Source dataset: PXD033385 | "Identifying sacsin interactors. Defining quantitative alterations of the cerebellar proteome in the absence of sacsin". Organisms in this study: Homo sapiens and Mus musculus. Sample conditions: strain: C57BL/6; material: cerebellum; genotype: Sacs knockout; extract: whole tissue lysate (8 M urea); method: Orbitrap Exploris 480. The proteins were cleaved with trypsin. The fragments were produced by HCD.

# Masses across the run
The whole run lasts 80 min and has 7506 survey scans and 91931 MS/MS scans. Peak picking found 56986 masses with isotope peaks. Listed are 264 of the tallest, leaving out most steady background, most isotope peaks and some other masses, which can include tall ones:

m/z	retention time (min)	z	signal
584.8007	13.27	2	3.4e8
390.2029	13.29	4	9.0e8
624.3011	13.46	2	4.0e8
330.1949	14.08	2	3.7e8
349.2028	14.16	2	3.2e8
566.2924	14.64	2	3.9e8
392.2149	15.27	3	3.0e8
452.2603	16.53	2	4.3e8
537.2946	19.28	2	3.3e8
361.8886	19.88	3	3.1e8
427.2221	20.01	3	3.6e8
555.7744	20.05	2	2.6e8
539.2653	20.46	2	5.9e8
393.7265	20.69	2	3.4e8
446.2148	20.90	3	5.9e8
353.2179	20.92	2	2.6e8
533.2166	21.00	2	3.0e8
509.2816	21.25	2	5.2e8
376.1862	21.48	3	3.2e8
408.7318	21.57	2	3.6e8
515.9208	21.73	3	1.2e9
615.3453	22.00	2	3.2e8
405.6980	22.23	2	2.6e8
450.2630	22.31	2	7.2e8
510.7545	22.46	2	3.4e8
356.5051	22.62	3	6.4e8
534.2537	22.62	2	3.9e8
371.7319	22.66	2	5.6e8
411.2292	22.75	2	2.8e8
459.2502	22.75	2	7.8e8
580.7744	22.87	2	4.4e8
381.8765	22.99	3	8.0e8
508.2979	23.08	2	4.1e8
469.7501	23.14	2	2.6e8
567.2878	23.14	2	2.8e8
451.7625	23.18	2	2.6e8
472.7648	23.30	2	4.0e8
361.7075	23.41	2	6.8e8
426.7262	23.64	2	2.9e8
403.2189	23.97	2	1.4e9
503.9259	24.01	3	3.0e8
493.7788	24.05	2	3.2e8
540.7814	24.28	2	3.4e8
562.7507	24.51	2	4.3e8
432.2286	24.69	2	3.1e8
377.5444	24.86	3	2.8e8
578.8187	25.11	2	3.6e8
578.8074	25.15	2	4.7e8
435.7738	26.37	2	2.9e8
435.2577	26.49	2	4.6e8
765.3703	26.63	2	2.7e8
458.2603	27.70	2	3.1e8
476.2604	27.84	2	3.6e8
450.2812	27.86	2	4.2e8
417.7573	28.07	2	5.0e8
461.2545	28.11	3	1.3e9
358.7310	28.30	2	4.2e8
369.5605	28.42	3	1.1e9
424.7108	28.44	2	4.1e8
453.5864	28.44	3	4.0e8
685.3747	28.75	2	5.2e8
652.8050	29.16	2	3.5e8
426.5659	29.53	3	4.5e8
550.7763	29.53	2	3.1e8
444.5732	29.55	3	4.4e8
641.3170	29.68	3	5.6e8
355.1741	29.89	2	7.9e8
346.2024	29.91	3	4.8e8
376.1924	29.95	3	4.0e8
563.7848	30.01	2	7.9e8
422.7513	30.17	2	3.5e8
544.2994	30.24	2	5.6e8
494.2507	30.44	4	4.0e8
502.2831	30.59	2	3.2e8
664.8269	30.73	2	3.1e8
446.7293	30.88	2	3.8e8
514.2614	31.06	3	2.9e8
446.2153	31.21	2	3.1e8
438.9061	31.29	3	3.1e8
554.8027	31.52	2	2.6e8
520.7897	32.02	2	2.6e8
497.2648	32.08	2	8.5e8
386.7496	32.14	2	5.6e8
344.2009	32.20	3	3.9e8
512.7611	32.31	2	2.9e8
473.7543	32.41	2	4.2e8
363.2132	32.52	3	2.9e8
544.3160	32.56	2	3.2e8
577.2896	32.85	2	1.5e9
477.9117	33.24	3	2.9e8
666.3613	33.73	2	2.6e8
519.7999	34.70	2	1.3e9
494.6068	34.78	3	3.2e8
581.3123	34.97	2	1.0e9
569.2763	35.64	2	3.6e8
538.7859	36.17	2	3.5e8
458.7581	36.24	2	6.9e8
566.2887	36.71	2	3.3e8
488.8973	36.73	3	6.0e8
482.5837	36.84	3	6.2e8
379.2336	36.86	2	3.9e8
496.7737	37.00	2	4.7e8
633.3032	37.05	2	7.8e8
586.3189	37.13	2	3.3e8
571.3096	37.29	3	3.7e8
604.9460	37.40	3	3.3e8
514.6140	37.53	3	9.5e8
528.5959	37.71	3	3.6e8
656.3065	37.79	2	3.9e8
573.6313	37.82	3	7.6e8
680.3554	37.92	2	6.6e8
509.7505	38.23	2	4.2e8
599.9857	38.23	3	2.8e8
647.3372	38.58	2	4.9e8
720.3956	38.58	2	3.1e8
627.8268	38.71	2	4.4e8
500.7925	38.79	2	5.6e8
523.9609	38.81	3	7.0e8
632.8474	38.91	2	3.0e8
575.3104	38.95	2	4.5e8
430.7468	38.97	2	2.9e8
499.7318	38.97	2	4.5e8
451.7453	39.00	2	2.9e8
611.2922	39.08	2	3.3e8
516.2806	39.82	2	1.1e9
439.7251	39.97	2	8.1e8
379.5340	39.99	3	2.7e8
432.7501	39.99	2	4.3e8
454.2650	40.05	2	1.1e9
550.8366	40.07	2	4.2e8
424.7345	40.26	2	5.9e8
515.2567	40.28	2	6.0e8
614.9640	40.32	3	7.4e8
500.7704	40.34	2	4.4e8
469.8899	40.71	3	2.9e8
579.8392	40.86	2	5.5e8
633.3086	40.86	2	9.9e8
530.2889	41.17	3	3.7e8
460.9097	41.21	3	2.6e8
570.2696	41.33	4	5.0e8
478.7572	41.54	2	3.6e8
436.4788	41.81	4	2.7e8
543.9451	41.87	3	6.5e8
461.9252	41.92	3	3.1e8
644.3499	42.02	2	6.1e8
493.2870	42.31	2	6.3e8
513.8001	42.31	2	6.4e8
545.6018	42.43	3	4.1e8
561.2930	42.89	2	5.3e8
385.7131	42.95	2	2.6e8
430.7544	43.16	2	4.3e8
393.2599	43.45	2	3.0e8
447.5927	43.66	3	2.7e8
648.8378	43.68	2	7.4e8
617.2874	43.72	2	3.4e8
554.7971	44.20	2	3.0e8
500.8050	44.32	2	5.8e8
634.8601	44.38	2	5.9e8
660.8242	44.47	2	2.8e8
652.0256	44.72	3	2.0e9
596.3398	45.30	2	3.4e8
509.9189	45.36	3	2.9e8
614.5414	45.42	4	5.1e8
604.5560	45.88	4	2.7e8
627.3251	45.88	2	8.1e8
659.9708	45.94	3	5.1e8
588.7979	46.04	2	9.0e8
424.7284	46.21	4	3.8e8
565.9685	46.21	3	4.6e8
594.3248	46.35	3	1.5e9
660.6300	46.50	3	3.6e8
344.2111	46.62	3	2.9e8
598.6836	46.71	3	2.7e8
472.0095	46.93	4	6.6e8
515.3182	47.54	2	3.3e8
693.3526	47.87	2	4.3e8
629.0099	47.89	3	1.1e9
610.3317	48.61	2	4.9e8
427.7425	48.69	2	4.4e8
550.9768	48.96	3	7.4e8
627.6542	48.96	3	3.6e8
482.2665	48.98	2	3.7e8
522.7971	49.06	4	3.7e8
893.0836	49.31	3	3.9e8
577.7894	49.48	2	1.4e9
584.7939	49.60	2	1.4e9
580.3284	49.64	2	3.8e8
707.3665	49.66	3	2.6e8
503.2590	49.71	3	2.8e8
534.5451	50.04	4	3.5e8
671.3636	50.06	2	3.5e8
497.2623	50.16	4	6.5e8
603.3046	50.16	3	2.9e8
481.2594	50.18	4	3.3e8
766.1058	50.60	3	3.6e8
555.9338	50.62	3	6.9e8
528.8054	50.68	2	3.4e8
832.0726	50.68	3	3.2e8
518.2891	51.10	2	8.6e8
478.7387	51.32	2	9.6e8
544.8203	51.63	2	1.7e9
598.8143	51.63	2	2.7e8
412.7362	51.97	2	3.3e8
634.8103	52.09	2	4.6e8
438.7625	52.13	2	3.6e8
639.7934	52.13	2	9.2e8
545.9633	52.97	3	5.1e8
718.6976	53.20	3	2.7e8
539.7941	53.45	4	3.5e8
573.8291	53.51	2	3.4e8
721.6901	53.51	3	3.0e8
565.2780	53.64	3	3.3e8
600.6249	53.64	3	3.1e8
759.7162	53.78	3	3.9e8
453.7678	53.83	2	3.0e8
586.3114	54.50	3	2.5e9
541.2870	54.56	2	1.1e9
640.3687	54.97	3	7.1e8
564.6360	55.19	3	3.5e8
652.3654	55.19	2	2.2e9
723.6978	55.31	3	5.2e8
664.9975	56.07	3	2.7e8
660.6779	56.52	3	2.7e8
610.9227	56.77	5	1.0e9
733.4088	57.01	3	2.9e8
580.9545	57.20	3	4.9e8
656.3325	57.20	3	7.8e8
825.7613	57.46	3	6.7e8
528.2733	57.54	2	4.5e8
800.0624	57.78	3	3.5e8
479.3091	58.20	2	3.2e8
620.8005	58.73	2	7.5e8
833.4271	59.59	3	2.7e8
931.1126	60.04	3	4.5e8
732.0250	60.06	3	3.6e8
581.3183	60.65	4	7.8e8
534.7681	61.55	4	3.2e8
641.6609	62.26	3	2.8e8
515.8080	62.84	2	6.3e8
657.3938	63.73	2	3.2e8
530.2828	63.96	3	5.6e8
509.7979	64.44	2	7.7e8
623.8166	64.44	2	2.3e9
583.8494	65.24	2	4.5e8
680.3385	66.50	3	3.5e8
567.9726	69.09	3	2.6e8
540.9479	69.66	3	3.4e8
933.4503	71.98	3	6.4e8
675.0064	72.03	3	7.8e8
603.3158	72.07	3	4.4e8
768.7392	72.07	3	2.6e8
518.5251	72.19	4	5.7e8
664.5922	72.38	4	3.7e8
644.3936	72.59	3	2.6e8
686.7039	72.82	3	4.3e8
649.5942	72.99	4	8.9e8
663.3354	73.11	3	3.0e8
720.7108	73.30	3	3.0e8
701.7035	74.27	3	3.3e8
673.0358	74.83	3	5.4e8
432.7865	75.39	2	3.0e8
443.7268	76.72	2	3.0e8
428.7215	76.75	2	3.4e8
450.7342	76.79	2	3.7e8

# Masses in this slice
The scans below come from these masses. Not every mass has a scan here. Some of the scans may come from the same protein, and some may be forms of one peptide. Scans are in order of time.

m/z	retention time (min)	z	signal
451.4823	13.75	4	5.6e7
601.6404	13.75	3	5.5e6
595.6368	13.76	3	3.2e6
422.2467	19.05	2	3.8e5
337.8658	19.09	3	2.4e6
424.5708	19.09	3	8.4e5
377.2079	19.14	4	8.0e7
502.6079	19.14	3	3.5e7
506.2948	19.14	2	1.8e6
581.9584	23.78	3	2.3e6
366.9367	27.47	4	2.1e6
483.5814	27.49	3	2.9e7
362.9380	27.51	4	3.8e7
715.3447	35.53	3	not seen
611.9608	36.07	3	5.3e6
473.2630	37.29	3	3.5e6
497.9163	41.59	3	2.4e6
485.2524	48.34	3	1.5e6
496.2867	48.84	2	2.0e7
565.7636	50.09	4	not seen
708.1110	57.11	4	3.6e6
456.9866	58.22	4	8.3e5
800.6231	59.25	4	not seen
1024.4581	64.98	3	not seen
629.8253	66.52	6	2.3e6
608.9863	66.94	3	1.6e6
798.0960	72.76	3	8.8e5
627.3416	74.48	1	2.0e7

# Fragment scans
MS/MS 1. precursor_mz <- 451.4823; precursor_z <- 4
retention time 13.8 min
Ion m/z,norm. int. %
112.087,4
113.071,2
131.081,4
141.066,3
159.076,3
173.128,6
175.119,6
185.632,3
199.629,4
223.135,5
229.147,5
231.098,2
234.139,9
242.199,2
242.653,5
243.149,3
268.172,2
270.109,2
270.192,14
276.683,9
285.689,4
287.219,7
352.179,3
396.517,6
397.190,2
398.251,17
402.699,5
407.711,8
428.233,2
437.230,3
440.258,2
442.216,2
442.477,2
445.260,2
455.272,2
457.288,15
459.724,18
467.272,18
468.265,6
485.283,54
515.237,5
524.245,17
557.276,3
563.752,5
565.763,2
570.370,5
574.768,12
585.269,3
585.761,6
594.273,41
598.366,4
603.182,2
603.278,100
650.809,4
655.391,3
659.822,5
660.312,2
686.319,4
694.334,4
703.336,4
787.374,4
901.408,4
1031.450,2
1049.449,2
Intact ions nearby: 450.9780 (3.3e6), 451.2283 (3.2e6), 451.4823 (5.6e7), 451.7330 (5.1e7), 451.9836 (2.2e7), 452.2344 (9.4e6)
Peak labels: y1 = 175.119; y3 = 445.260; y3++ = 223.135; y5++ = 352.179; y6++ = 402.699; y7++ = 459.724; y8++ = 524.245; y9++ = 574.768; y10++ = 603.278; y11++ = 659.822; b2 = 270.192; b3 = 398.251; b3++ = 199.629; b4 = 485.283; b4++ = 243.149; b5 = 598.366; b6 = 655.391; y3-NH3 = 428.233; y4-NH3 = 557.276; y5-NH3 = 686.319; y6-NH3 = 787.374; y7-NH3 = 901.408; y8-H2O++ = 515.237; y9-H2O++ = 565.763; y10-H2O++ = 594.273; y11-H2O++ = 650.809; y12-H2O++ = 694.334; b4-H2O = 467.272; b4-H2O++ = 234.139; a2 = 242.199; a4 = 457.288; a5 = 570.370; internal GT-CO = 131.081; internal GT-H2O = 141.066; internal GT = 159.076; internal TE = 231.098; imm R-NH3 = 112.087
Leading candidate: RLQSIGTENTEENRR (0.99)

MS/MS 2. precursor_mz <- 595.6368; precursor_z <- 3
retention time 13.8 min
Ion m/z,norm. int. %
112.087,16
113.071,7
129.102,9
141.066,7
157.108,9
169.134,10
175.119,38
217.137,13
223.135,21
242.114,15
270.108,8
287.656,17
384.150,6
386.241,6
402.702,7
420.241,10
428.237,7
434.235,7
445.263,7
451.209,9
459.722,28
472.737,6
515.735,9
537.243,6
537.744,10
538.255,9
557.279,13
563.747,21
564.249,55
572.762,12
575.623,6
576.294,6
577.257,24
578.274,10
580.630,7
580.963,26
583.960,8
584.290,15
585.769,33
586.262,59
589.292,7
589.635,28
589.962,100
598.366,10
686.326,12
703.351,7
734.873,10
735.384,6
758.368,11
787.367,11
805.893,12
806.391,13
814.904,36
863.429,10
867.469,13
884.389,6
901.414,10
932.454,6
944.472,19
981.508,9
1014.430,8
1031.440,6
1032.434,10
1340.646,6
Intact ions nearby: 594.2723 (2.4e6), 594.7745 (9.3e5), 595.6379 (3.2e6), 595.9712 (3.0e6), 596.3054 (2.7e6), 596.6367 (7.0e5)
Compared with scan 1, the neutral mass is about 18.01 Da lighter. Shared peaks include scan 1's b5, y1, y3, y3++, y6++ and y7++.
Peak labels: y1 = 175.119; y3 = 445.263; y3++ = 223.135; y4++ = 287.656; y5 = 703.351; y6++ = 402.702; y7++ = 459.722; y13++ = 758.368; y14++ = 814.904; b5 = 598.366; b8 = 867.469; b8++ = 434.235; b9 = 981.508; b12 = 1340.646; b14++ = 805.893; y1-H2O = 157.108; y3-NH3 = 428.237; y4-NH3 = 557.279; y5-NH3 = 686.326; y6-NH3 = 787.367; y7-NH3 = 901.414; y7-NH3++ = 451.209; y8-NH3++ = 515.735; y14-NH3++ = 806.391; p-H2O+++ = 589.635; p-NH3+++ = 589.962; internal GT[-18.0106]-CO = 113.071; internal GT[-18.0106] = 141.066; internal GT[-18.0106]E = 270.108; internal GT[-18.0106]EN = 384.150; imm R-NH3 = 112.087
Leading candidate: RLQSIGT[-18.0106]ENTEENRR (0.60); or RLQSIGTE[-18.0106]NTEENRR (0.25)

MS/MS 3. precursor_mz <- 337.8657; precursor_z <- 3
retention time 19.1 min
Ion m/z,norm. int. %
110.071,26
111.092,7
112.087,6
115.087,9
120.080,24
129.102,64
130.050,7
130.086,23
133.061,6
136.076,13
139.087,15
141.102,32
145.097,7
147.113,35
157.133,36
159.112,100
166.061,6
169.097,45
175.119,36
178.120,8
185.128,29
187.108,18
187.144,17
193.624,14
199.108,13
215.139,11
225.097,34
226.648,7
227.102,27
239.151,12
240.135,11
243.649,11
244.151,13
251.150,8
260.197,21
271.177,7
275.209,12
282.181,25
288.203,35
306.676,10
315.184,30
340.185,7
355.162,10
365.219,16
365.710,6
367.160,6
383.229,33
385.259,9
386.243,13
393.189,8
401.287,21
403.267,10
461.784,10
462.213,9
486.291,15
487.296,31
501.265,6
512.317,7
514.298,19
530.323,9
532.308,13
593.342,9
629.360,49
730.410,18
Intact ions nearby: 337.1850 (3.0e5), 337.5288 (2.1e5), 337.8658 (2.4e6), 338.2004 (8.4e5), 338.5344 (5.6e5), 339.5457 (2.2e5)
Peak labels: y1 = 147.113; y2 = 275.209; y3 = 403.267; y4 = 532.308; y5 = 629.360; y5++ = 315.184; y6 = 730.410; y6++ = 365.710; b2 = 169.097; b3 = 282.181; b4 = 383.229; y1-H2O = 129.102; y1-NH3 = 130.086; y3-H2O = 385.259; y3-NH3 = 386.243; y3-NH3++ = 193.624; y4-H2O = 514.298; y5-NH3++ = 306.676; b4-H2O = 365.219; a2 = 141.102; internal PEQ = 355.162
Leading candidate: PALTPEQKK (0.99)

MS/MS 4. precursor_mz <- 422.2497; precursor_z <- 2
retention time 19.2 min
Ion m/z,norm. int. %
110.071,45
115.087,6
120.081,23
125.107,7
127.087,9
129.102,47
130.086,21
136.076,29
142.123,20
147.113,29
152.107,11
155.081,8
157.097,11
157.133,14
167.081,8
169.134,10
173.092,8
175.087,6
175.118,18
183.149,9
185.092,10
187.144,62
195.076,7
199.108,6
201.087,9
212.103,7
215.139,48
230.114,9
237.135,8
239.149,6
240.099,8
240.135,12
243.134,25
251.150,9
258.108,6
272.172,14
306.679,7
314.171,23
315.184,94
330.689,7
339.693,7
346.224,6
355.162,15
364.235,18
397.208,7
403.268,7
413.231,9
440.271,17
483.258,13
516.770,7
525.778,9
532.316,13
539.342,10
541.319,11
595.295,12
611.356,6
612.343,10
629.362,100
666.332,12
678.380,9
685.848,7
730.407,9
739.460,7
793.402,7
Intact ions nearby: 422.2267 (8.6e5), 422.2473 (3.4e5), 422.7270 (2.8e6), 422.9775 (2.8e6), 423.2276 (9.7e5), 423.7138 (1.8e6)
Against scan 3, the neutral mass is about 168.09 Da lighter. Shared peaks include scan 3's y1, y3, y4, y5, y5++ and y6. Shifted by that mass: that scan's b4 to 215.139 (b2 here).
Peak labels: y1 = 147.113; y3 = 403.268; y4 = 532.316; y5 = 629.362; y5++ = 315.184; y6 = 730.407; b2 = 215.139; y1-H2O = 129.102; y1-NH3 = 130.086; y5-H2O = 611.356; y5-NH3 = 612.343; a2 = 187.144; internal PEQ = 355.162; internal PEQK = 483.258
Leading candidate: LTPEQKK (0.85)

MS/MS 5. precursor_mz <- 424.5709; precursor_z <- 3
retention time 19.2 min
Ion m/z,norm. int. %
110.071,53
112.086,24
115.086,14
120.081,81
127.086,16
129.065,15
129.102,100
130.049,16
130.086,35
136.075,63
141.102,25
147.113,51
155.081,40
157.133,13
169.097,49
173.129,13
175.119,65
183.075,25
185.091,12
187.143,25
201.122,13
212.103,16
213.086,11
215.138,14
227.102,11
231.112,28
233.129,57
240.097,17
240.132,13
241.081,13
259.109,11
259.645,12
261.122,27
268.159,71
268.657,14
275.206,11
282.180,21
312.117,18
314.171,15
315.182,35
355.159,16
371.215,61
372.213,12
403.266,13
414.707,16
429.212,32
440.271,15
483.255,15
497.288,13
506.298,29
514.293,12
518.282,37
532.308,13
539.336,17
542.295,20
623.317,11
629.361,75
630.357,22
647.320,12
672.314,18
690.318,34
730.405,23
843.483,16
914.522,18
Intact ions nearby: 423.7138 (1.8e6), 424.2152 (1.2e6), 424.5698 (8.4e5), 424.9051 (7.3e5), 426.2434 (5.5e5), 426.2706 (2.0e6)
Relative to scan 3, this peptide measures about 260.12 Da heavier. The two peak together, so the shorter may have broken off the longer in the ion source. Recurring here: scan 3's y1, y2, y3, y4, y5, y5++ and y6. Shifted by that mass: scan 3's b2 to 429.212 (b4 here), b3 to 542.295 (b5 here).
Peak labels: y1 = 147.113; y2 = 275.206; y3 = 403.266; y4 = 532.308; y5 = 629.361; y5++ = 315.182; y6 = 730.405; y7 = 843.483; y8 = 914.522; y9++ = 506.298; b2 = 261.122; b4 = 429.212; b5 = 542.295; y1-H2O = 129.102; y1-NH3 = 130.086; y4-H2O = 514.293; y9-H2O++ = 497.288; a2 = 233.129; internal PAL = 282.180; internal PEQ = 355.159; internal PEQK = 483.255; imm Y = 136.075
Leading candidate: PYPALTPEQKK (0.99)

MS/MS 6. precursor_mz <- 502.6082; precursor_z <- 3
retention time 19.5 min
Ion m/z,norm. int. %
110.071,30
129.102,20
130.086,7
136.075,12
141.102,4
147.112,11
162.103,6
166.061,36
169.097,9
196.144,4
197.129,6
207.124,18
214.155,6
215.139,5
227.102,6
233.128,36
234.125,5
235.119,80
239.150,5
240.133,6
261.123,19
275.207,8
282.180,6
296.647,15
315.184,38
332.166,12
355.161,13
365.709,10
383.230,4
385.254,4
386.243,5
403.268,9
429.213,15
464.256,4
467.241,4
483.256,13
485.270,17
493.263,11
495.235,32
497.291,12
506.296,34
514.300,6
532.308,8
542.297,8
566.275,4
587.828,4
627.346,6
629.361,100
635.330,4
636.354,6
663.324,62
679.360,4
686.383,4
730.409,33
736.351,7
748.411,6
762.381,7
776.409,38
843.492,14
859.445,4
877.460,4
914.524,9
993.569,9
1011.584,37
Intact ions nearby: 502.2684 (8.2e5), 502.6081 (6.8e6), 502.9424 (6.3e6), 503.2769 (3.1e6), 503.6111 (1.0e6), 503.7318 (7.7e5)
Relative to scan 5, the neutral mass is about 234.11 Da heavier. The peaks in common include that scan's y3, y4, y5, y5++, y6, y7, y8 and y9++. Moved by the same mass: scan 5's b2 to 495.235 (b4 here), b4 to 663.324 (b6 here), b5 to 776.409 (b7 here).
Peak labels: y1 = 147.112; y2 = 275.207; y3 = 403.268; y4 = 532.308; y5 = 629.361; y5++ = 315.184; y6 = 730.409; y6++ = 365.709; y7 = 843.492; y8 = 914.524; y9 = 1011.584; y9++ = 506.296; y10++ = 587.828; y11++ = 636.354; b2 = 235.119; b4 = 495.235; b5++ = 296.647; b6 = 663.324; b7 = 776.409; b8 = 877.460; y1-H2O = 129.102; y1-NH3 = 130.086; y3-H2O = 385.254; y3-NH3 = 386.243; y4-H2O = 514.300; y9-H2O = 993.569; y9-H2O++ = 497.291; y11-H2O++ = 627.346; b8-H2O = 859.445; a2 = 207.124; a4 = 467.241; a6 = 635.330; a7 = 748.411; internal PA-CO = 141.102; internal PA = 169.097; internal LT-H2O = 197.129; internal LT = 215.139; internal PE = 227.102; internal PY-CO = 233.128; internal PY = 261.123; internal PAL = 282.180; internal PEQ = 355.161; internal PALT = 383.230; internal PYPA = 429.213; internal PEQK = 483.256; internal PYPAL = 542.297; imm H = 110.071; imm Y = 136.075
Leading candidate: PHPYPALTPEQKK (0.99)

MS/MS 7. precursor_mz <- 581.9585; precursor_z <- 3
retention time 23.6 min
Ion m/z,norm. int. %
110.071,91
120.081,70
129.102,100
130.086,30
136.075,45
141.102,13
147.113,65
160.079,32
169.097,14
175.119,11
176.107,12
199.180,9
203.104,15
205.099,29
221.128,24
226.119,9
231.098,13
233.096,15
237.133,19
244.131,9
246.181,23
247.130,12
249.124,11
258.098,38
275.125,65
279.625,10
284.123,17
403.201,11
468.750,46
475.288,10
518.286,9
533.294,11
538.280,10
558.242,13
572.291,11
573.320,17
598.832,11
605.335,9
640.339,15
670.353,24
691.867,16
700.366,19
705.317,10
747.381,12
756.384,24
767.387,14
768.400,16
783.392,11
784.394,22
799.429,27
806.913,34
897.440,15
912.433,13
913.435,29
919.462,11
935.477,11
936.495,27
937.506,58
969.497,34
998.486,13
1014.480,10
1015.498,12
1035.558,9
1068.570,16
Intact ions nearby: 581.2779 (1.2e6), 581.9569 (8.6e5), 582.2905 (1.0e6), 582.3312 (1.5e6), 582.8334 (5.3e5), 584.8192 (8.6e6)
Peak labels: y1 = 147.113; y2 = 246.181; y5 = 640.339; y8 = 969.497; y9 = 1068.570; y10++ = 598.832; y12++ = 691.867; y13++ = 756.384; y14++ = 806.913; y14+++ = 538.280; b2 = 233.096; y1-H2O = 129.102; y1-NH3 = 130.086; y13-H2O++ = 747.381; a2 = 205.099; imm H = 110.071
Leading candidate: MTEADKVSELHQEVK (0.99)

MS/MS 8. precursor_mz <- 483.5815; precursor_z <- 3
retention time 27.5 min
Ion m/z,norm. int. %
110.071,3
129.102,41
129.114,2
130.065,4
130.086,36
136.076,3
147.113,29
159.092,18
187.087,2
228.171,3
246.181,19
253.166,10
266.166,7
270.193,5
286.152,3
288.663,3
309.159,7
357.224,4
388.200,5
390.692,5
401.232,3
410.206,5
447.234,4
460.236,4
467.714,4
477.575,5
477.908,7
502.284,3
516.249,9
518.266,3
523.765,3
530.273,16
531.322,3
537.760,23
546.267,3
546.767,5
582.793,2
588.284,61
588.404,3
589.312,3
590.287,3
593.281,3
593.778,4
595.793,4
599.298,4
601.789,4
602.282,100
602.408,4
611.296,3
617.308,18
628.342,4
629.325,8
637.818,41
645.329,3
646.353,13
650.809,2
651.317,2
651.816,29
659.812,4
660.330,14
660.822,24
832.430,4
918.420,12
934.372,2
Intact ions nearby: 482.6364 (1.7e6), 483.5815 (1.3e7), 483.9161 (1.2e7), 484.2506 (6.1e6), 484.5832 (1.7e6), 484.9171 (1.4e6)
Peak labels: y1 = 147.113; y2 = 246.181; y4 = 531.322; y4++ = 266.166; y5 = 646.353; y6 = 832.430; y7++ = 460.236; b2 = 270.193; b3 = 401.232; b4 = 530.273; b5 = 617.308; b5++ = 309.159; b7 = 918.420; b8++ = 537.760; b9++ = 602.282; b10++ = 651.816; y1-H2O = 129.102; y1-NH3 = 130.086; y2-H2O = 228.171; y5-H2O = 628.342; y5-NH3 = 629.325; y8-NH3++ = 516.249; y10-NH3++ = 659.812; b2-NH3 = 253.166; b5-H2O = 599.298; b9-H2O++ = 593.281; a4 = 502.284; a5 = 589.312; p-H2O+++ = 477.575; p-NH3+++ = 477.908; internal RE = 286.152; imm R = 129.114; imm W = 159.092; b9-H2O++ iso1 = 593.778
Leading candidate: LRMESWDREVK (0.99)

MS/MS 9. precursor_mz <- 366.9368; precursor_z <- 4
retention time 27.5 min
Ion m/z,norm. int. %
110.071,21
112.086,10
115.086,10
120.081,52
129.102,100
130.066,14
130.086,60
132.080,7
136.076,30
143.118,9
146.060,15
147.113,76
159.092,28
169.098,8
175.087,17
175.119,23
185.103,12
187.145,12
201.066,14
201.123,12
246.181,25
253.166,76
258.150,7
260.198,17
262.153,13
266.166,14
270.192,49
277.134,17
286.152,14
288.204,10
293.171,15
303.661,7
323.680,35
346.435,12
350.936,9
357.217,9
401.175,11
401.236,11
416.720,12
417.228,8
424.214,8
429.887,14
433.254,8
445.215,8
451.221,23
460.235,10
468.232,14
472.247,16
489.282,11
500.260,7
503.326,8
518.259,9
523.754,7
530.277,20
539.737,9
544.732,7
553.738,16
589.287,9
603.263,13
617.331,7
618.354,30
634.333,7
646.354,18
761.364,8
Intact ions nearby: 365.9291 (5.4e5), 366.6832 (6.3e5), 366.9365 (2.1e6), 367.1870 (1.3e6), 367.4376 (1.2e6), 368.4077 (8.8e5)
Compared with scan 8, this peptide measures about 16.00 Da heavier. The peaks in common include scan 8's b2, y1, y2, y4++, y5 and y7++. Moved by the same mass: that scan's b3 to 417.228.
Peak labels: y1 = 147.113; y2 = 246.181; y4++ = 266.166; y5 = 646.354; y5++ = 323.680; y6++ = 416.720; y7++ = 460.235; y10+++ = 451.221; b2 = 270.192; b3 = 417.228; y1-H2O = 129.102; y1-NH3 = 130.086; y3-H2O = 357.217; b2-NH3 = 253.166; p-CH4SO++++ = 350.936; internal DRE = 401.175; imm R-NH3 = 112.086; imm W = 159.092
Leading candidate: LRM[+15.9949]ESWDREVK (0.99)

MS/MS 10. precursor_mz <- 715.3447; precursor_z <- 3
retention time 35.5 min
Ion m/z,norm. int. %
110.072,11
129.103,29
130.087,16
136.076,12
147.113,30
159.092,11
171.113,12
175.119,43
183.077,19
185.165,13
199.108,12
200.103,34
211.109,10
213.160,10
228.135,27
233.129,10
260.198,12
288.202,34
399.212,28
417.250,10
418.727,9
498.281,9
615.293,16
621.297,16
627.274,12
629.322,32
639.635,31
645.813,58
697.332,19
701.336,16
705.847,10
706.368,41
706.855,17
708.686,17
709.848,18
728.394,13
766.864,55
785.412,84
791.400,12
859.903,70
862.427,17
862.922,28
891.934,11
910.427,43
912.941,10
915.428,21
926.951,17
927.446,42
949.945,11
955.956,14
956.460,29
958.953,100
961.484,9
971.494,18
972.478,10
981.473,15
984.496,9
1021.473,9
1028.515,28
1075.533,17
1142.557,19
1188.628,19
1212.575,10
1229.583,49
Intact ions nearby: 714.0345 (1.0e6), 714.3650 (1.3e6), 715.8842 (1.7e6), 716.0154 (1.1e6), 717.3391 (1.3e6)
Peak labels: y1 = 175.119; y7++ = 418.727; y11++ = 645.813; y12++ = 709.848; y13++ = 766.864; y14++ = 859.903; y15++ = 910.427; y16++ = 958.953; y16+++ = 639.635; b2 = 228.135; y12-NH3++ = 701.336; y16-H2O++ = 949.945; b2-NH3 = 211.109; imm W = 159.092
Leading candidate: LNPTWNQPNQDTEAGFRR (0.90)

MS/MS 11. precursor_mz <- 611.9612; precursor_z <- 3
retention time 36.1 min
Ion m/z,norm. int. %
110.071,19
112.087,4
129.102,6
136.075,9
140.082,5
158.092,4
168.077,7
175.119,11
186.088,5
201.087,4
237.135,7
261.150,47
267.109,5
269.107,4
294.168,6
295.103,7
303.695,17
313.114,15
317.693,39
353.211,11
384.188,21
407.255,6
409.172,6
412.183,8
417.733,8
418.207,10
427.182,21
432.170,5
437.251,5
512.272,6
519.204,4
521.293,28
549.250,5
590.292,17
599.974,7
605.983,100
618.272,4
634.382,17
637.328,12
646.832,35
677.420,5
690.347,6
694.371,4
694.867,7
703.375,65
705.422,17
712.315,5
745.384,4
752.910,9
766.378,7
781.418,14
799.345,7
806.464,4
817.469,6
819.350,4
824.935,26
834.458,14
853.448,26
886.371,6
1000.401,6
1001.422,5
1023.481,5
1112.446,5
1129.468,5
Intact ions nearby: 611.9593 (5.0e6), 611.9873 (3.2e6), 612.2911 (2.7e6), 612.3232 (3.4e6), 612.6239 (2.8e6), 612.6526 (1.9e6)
Peak labels: y3 = 418.207; y4 = 549.250; y5 = 712.315; y6 = 799.345; y7 = 886.371; y8 = 1000.401; y9 = 1129.468; b2 = 294.168; b3 = 407.255; b4 = 521.293; b4++ = 261.150; b5 = 634.382; b5++ = 317.693; b6 = 705.422; b6++ = 353.211; b7 = 834.458; b7++ = 417.733; y9-NH3 = 1112.446; a6 = 677.420; a7 = 806.464; internal YMH = 432.170; internal SYMH = 519.204; imm H = 110.071; imm R-NH3 = 112.087; imm Y = 136.075
Leading candidate: RHLNLAENSSYMHVY (0.99)

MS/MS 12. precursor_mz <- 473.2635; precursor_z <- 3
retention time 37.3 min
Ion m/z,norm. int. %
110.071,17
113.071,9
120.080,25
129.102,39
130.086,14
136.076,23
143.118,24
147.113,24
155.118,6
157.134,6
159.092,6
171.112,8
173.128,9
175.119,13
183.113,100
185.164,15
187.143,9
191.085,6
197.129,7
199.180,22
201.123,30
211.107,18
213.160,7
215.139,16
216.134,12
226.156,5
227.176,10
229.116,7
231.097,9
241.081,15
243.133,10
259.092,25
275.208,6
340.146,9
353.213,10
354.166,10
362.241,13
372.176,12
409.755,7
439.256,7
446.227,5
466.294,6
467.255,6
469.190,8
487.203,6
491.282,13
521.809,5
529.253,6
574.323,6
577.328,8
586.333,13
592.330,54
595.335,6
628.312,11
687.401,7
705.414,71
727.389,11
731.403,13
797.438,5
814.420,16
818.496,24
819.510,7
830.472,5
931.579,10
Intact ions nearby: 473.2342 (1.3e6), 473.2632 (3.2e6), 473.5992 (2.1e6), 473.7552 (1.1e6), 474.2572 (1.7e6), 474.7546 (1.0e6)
Peak labels: y1 = 147.113; y2 = 275.208; y3 = 362.241; y4 = 491.282; y5 = 592.330; y6 = 705.414; y6++ = 353.213; y7 = 818.496; y7++ = 409.755; y8 = 931.579; y8++ = 466.294; y10++ = 595.335; b2 = 229.116; b4 = 487.203; y1-H2O = 129.102; y1-NH3 = 130.086; y5-H2O = 574.323; y6-H2O = 687.401; y9-H2O++ = 521.809; y10-H2O++ = 586.333; b2-H2O = 211.107; b3-H2O = 340.146; b4-H2O = 469.190; a2 = 201.123; p-H2O+++ = 467.255; internal EEL-H2O = 354.166; internal EEL = 372.176; internal TESK = 446.227
Leading candidate: EVEELILTESKK (0.99)

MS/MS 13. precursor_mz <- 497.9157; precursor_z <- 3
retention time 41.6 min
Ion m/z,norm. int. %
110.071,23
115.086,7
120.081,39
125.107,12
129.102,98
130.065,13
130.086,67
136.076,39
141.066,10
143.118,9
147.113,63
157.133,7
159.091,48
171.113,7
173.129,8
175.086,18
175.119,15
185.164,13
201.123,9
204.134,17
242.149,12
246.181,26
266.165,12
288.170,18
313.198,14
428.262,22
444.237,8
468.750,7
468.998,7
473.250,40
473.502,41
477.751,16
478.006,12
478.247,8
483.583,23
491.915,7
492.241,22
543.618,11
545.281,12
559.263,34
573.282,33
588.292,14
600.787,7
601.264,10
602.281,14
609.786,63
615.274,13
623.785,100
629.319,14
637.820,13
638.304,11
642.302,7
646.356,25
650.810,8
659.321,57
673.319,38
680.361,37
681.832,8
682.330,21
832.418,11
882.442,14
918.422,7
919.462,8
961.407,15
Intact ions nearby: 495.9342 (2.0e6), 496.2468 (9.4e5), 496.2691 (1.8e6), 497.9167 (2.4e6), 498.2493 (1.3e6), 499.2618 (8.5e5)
Relative to scan 8, this peptide measures about 43.00 Da heavier. The peaks in common include scan 8's y1, y2, y4++ and y5. Shifted by that mass, divided by the ion's charge: scan 8's b2 to 313.198, b3 to 444.237, b4 to 573.282, b8++ to 559.263, b9++ to 623.785.
Peak labels: y1 = 147.113; y2 = 246.181; y4++ = 266.165; y5 = 646.356; y7 = 919.462; b2 = 313.198; b3 = 444.237; b4 = 573.282; b8++ = 559.263; b9++ = 623.785; b10++ = 673.319; y1-NH3 = 130.086; y5-NH3 = 629.319; y10-H2O++ = 659.321; b5-H2O = 642.302; b9-NH3++ = 615.274; a1 = 129.102; p-H2O+++ = 491.915; p-NH3+++ = 492.241; imm W = 159.091
Leading candidate: [+43.0058]-LRMESWDREVK (0.85)

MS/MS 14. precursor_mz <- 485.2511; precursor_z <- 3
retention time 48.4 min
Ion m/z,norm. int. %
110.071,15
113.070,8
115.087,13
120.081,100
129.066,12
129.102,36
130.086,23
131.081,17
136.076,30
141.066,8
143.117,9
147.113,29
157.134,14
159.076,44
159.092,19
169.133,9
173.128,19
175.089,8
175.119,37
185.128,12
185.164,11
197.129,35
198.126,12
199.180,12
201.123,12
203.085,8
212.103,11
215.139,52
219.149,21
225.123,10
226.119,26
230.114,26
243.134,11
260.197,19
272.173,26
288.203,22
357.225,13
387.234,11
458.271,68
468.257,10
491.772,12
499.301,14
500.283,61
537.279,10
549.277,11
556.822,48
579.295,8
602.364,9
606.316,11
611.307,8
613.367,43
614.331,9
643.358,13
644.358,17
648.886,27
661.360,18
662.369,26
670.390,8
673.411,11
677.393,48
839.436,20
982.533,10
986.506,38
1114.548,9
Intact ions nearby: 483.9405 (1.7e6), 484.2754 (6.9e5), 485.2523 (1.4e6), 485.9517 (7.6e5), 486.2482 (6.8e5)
Peak labels: y1 = 175.119; y2 = 272.173; y4 = 499.301; y8 = 839.436; y9 = 986.506; y10 = 1114.548; y11++ = 606.316; b2 = 243.134; y5-NH3 = 611.307; y10-NH3++ = 549.277; b2-H2O = 225.123; a2 = 215.139; internal AT[-18.0106]G = 212.103; imm F = 120.081
Leading candidate: ELPQFAT[-18.0106]GENLPR (0.70); or ELPQFATGE[-18.0106]NLPR (0.10)

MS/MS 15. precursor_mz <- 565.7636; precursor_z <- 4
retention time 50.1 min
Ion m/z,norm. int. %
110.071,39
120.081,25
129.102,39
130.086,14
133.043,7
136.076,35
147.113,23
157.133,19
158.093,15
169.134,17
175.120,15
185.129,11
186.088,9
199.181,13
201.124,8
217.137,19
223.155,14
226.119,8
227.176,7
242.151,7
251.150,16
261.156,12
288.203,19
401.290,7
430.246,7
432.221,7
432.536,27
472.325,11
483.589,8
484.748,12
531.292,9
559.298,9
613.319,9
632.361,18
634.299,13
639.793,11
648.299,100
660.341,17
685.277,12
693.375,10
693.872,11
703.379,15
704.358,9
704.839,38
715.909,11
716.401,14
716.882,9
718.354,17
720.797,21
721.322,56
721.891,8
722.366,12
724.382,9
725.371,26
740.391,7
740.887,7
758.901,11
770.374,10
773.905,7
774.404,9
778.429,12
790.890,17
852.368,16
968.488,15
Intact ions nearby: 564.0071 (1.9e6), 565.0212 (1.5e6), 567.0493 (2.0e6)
Peak labels: y1 = 175.120; y3 = 432.221; y4 = 531.292; y5 = 634.299; y6 = 721.322; y7 = 852.368; b11++ = 648.299; b11+++ = 432.536; b12++ = 704.839; b13++ = 770.374; y1-NH3 = 158.093; b11-NH3++ = 639.793; imm H = 110.071
Leading candidate: RIDDGHRLCNDLMSCVQER (0.90)

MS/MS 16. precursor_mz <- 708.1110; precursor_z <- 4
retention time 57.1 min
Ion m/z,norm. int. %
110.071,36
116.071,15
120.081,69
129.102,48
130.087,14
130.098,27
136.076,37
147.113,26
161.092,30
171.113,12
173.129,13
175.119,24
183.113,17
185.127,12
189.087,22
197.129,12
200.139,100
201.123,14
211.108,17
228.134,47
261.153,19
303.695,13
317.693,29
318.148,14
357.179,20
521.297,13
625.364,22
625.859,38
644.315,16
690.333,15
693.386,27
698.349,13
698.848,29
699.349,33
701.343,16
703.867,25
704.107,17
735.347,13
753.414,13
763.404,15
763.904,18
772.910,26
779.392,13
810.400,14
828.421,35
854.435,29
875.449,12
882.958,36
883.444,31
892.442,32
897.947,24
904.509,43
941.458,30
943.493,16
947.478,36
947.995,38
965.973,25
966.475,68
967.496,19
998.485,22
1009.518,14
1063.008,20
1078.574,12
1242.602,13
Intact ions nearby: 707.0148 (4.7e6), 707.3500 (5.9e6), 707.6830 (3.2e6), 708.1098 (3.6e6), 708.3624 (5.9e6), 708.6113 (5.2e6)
Compared with scan 11, the neutral mass is about 995.55 Da heavier. Shared peaks include that scan's b4, b4++ and b5++.
Peak labels: y1 = 175.119; y12++ = 772.910; y13++ = 854.435; y14++ = 897.947; y15++ = 941.458; y16++ = 998.485; y17++ = 1063.008; b4 = 521.297; b4++ = 261.153; b5++ = 317.693; y12-H2O++ = 763.904; p-NH3++++ = 703.867; imm H = 110.071; imm Y = 136.076
Leading candidate: RHLNLAENSSYMHVYRELEQAIR (0.90)

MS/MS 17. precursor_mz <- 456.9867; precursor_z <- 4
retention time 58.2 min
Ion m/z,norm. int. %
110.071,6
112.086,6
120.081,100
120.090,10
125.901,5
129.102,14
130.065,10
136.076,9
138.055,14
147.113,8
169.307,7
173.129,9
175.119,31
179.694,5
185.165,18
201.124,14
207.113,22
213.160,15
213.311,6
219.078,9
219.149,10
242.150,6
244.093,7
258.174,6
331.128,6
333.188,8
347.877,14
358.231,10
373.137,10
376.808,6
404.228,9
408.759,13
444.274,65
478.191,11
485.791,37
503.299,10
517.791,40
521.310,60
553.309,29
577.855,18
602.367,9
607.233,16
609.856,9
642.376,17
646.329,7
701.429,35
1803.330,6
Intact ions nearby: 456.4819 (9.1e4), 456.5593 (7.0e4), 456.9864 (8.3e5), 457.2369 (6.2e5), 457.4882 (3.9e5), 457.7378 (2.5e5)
Peak labels: y1 = 175.119; y4++ = 258.174; y6++ = 358.231; y7++ = 408.759; y8++ = 444.274; y9++ = 517.791; y10++ = 553.309; y11++ = 609.856; b4 = 478.191; b5 = 607.233; y9-CH4SO++ = 485.791; y10-CH4SO++ = 521.310; y11-CH4SO++ = 577.855; a2 = 207.113; internal TV-CO = 173.129; internal TV = 201.124; internal AM[+15.9949] = 219.078; internal NE = 244.093; internal NEE = 373.137; imm R-NH3 = 112.086; imm F = 120.081
Leading candidate: FSNEEIAM[+15.9949]ATVTALRR (0.99)

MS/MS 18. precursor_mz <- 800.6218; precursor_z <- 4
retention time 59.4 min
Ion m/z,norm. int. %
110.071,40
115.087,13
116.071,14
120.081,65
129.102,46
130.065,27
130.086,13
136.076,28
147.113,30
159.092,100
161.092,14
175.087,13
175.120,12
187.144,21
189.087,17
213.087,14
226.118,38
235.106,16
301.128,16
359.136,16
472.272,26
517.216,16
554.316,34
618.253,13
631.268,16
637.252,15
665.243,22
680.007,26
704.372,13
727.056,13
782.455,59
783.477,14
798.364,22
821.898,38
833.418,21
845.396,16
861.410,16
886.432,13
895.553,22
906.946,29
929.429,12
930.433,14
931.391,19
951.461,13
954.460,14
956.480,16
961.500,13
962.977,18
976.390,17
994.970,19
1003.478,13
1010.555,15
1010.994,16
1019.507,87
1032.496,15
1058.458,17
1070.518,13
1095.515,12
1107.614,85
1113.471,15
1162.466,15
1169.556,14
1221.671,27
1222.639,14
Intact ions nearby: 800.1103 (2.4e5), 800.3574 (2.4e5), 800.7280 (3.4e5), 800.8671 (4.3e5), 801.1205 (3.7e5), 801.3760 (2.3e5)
Peak labels: y1 = 147.113; y7 = 782.455; y8 = 895.553; y9 = 1010.555; y10 = 1107.614; y10++ = 554.316; y11 = 1221.671; y12++ = 704.372; y14++ = 833.418; y15++ = 906.946; y17++ = 1019.507; y17+++ = 680.007; y19++ = 1169.556; y21+++ = 861.410; b2 = 189.087; b7 = 618.253; b10 = 976.390; b11 = 1162.466; y1-H2O = 129.102; y1-NH3 = 130.086; y17-NH3++ = 1010.994; a2 = 161.092; internal PD = 213.087; internal PQ = 226.118; internal NW = 301.128; internal PM[+15.9949]N = 359.136; internal PQFEE = 631.268; imm H = 110.071; imm F = 120.081; imm W = 159.092
Leading candidate: STSGPGMPM[+15.9949]NWPQFEEWNPDLPHTTAKK (0.85); or STSGPGM[+15.9949]PMNWPQFEEWNPDLPHTTAKK (0.10)

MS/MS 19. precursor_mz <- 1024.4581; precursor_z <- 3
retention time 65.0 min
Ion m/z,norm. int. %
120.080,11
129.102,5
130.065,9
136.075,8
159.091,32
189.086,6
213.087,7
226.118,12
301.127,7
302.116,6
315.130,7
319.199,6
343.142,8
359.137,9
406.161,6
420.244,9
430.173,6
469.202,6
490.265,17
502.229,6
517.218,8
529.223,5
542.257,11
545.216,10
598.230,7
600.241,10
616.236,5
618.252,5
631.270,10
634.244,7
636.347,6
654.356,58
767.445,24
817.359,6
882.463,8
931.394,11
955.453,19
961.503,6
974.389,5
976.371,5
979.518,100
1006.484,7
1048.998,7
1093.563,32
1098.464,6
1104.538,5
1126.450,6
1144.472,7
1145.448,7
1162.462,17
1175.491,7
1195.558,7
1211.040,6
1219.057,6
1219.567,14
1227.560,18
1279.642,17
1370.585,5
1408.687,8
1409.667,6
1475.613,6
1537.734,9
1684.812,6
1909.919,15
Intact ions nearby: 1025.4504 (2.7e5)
Against scan 18, the neutral mass is about 128.11 Da lighter. The peaks in common include that scan's b2, b7, b10 and b11. Moved by the same mass, divided by the ion's charge: that scan's y7 to 654.356 (y6 here), y8 to 767.445 (y7 here), y9 to 882.463 (y8 here), y10 to 979.518 (y9 here), y10++ to 490.265 (y9++ here).
Peak labels: y3 = 319.199; y4 = 420.244; y6 = 654.356; y7 = 767.445; y8 = 882.463; y9 = 979.518; y9++ = 490.265; y10 = 1093.563; y11 = 1279.642; y12 = 1408.687; y13 = 1537.734; y14 = 1684.812; y16 = 1909.919; y16++ = 955.453; y20++ = 1227.560; b2 = 189.086; b7 = 618.252; b10 = 976.371; b11 = 1162.462; y1-H2O = 129.102; y6-H2O = 636.347; y9-H2O = 961.503; y20-CH4SO++ = 1195.558; y20-NH3++ = 1219.057; b4-H2O = 315.130; b6-H2O = 469.202; b7-H2O = 600.241; b11-CH4SO = 1098.464; b11-H2O = 1144.472; b11-NH3 = 1145.448; internal PD = 213.087; internal PQ = 226.118; internal NW = 301.127; internal GPGM = 343.142; internal PM[+15.9949]N = 359.137; internal FEE = 406.161; internal EWN = 430.173; internal PQFE = 502.229; internal PM[+15.9949]NW = 545.216; internal PQFEE = 631.270; imm F = 120.080; imm W = 159.091; y20-NH3++ iso1 = 1219.567
Leading candidate: STSGPGMPM[+15.9949]NWPQFEEWNPDLPHTTAK (0.70); or STSGPGM[+15.9949]PMNWPQFEEWNPDLPHTTAK (0.30)

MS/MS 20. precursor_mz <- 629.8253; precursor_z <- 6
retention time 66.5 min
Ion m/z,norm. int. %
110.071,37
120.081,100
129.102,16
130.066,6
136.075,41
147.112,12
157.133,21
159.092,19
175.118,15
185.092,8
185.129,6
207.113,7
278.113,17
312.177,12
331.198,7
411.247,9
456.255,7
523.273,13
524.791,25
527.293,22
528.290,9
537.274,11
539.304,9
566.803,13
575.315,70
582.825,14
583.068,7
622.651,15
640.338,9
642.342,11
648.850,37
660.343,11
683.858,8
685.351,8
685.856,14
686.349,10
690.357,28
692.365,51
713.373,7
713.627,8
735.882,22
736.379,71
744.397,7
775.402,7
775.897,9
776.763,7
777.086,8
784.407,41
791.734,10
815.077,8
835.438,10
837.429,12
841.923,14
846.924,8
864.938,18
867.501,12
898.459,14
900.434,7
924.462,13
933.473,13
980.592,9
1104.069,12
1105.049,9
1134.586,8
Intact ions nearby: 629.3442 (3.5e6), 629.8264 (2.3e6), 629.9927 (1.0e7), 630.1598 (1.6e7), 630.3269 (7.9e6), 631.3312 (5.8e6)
Peak labels: y1 = 175.118; y2 = 312.177; y3 = 411.247; y4 = 539.304; y9++ = 524.791; y10++ = 575.315; y11++ = 648.850; y12++ = 692.365; y13++ = 735.882; y14++ = 784.407; y14+++ = 523.273; y15++ = 841.923; y16++ = 898.459; b4 = 456.255; b5 = 527.293; b6 = 690.357; b7 = 837.429; b8 = 924.462; b10 = 1134.586; b15++ = 864.938; b16++ = 933.473; b16+++ = 622.651; b17+++ = 660.343; b19++ = 1104.069; b19+++ = 736.379; y10-NH3++ = 566.803; y11-NH3++ = 640.338; y12-NH3++ = 683.858; y14-H2O++ = 775.402; y14-NH3++ = 775.897; internal SP = 185.092; imm H = 110.071; imm F = 120.081; imm Y = 136.075
Leading candidate: IRADAYFSPIHSQLEHLLDPSSFTGRAPQQVHR (0.99)

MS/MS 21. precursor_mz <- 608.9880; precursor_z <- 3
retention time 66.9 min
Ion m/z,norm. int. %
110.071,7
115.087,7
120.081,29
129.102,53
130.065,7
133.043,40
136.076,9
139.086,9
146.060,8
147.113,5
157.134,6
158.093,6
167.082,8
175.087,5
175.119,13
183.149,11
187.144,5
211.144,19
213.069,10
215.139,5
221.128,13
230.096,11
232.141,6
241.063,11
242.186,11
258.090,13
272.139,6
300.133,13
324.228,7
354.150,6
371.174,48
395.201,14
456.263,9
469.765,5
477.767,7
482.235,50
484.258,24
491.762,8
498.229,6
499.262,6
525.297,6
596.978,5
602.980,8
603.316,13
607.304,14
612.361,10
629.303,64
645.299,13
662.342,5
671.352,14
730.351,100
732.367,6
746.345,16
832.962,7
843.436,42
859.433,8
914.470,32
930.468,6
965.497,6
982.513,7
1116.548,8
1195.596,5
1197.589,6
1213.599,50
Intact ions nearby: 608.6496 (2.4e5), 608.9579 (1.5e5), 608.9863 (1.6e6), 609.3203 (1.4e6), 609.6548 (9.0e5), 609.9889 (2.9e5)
Peak labels: y1 = 175.119; y2 = 232.141; y3 = 395.201; y4 = 482.235; y5 = 629.303; y6 = 730.351; y7 = 843.436; y8 = 914.470; y9 = 1116.548; y10 = 1213.599; y10++ = 607.304; y11++ = 671.352; y14++ = 832.962; b2 = 258.090; b3 = 371.174; b4 = 484.258; b8 = 982.513; b8++ = 491.762; y1-NH3 = 158.093; y10-H2O = 1195.596; y11-H2O++ = 662.342; b8-NH3 = 965.497; a1 = 133.043; a2 = 230.096; a4 = 456.263; p-H2O+++ = 602.980; p-NH3+++ = 603.316; internal PL-CO = 183.149; internal LT-CO = 187.144; internal PL = 211.144; internal LT = 215.139; internal LK = 242.186; internal PW[+15.9949]-CO = 272.139; internal PW[+15.9949] = 300.133; internal PLL = 324.228; internal KPW[+15.9949]A = 499.262; internal PW[+15.9949]ALTF = 732.367; imm F = 120.081; imm Y = 136.076
Leading candidate: C[+57.0215]PLLKPW[+15.9949]ALTFSYGR (0.70)

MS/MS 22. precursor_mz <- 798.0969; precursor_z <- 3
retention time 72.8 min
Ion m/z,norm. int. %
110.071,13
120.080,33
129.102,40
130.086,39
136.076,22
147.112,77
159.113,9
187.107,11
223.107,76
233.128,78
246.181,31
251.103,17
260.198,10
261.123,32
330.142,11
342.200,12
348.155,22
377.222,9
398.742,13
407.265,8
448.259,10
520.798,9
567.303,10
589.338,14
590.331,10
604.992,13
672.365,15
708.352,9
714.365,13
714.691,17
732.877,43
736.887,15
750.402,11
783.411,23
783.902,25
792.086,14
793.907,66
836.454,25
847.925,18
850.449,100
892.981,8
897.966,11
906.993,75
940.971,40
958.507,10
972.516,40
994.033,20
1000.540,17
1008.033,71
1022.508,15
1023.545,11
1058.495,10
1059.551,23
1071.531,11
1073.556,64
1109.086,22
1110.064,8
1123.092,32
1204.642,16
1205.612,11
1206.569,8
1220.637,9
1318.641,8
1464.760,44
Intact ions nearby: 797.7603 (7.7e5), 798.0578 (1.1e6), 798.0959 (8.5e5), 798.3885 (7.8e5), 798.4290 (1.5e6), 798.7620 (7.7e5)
Peak labels: y1 = 147.112; y2 = 246.181; y3 = 377.222; y4 = 448.259; y11 = 1220.637; b5++ = 342.200; b6++ = 398.742; b8++ = 520.798; b11++ = 672.365; b12++ = 736.887; b13++ = 793.907; b14++ = 850.449; b15++ = 906.993; b16++ = 972.516; b17++ = 1008.033; b18++ = 1073.556; b19++ = 1123.092; y1-H2O = 129.102; y1-NH3 = 130.086; y19-H2O++ = 1109.086; p-NH3+++ = 792.086; imm F = 120.080
Leading candidate: RIRQELPFMATENIIMAMVK with an M+1 precursor (0.99)

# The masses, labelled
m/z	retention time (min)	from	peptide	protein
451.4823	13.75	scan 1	RLQSIGTENTEENRR	Aldoa
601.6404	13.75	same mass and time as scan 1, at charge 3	RLQSIGTENTEENRR	Aldoa
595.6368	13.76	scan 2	RLQSIGT[-18.0106]ENTEENRR (site uncertain)	Aldoa
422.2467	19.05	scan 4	LTPEQKK	Aldoa (or a close relative)
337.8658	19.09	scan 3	PALTPEQKK	Aldoa (or a close relative)
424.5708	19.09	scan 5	PYPALTPEQKK	Aldoa
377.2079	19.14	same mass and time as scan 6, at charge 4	PHPYPALTPEQKK	Aldoa
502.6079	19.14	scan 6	PHPYPALTPEQKK	Aldoa
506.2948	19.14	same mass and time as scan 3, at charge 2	PALTPEQKK	Aldoa (or a close relative)
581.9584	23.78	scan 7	MTEADKVSELHQEVK	Pacsin1
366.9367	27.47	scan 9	LRM[+15.9949]ESWDREVK	Ndufb9
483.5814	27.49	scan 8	LRMESWDREVK	Ndufb9
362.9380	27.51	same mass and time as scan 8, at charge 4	LRMESWDREVK	Ndufb9
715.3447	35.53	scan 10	LNPTWNQPNQDTEAGFRR	Myg1
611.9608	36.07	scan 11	RHLNLAENSSYMHVY	Pacsin1
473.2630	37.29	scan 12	EVEELILTESKK	Api5
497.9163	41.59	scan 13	[+43.0058]-LRMESWDREVK	Ndufb9
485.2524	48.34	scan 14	ELPQFAT[-18.0106]GENLPR (uncertain)	Api5, if the peptide is right
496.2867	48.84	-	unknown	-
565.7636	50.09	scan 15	RIDDGHRLCNDLMSCVQER	Pacsin1
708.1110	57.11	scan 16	RHLNLAENSSYMHVYRELEQAIR	Pacsin1
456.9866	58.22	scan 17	FSNEEIAM[+15.9949]ATVTALRR	Aldoa
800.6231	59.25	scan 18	STSGPGMPM[+15.9949]NWPQFEEWNPDLPHTTAKK (site uncertain)	Pacsin1
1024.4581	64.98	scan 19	STSGPGMPM[+15.9949]NWPQFEEWNPDLPHTTAK (site uncertain)	Pacsin1
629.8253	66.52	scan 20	IRADAYFSPIHSQLEHLLDPSSFTGRAPQQVHR	Adsl
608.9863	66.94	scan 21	C[+57.0215]PLLKPW[+15.9949]ALTFSYGR (uncertain)	Aldoa, if the peptide is right
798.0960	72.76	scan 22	RIRQELPFMATENIIMAMVK with an M+1 precursor	Adsl
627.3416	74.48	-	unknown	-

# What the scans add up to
- Scans 1, 2, 3, 4, 5, 6 and 17: 6 peptides of Fructose-bisphosphate aldolase A (Aldoa, P05064). These scans cover residues 2-14, 43-57 and 244-259 of its 364 residues. 2 of the peptides could also come from a close relative. Scan 21 may belong here too.
- Scans 7, 11, 15, 16, 18 and 19: 6 peptides of Protein kinase C and casein kinase substrate in neurons protein 1 (Pacsin1, Q61644). These scans cover residues 28-46, 85-99, 251-273 and 286-313 of its 441 residues.
- Scans 20 and 22: 2 peptides of Adenylosuccinate lyase (Adsl, P54822). These scans cover residues 372-391 and 427-459 of its 484 residues.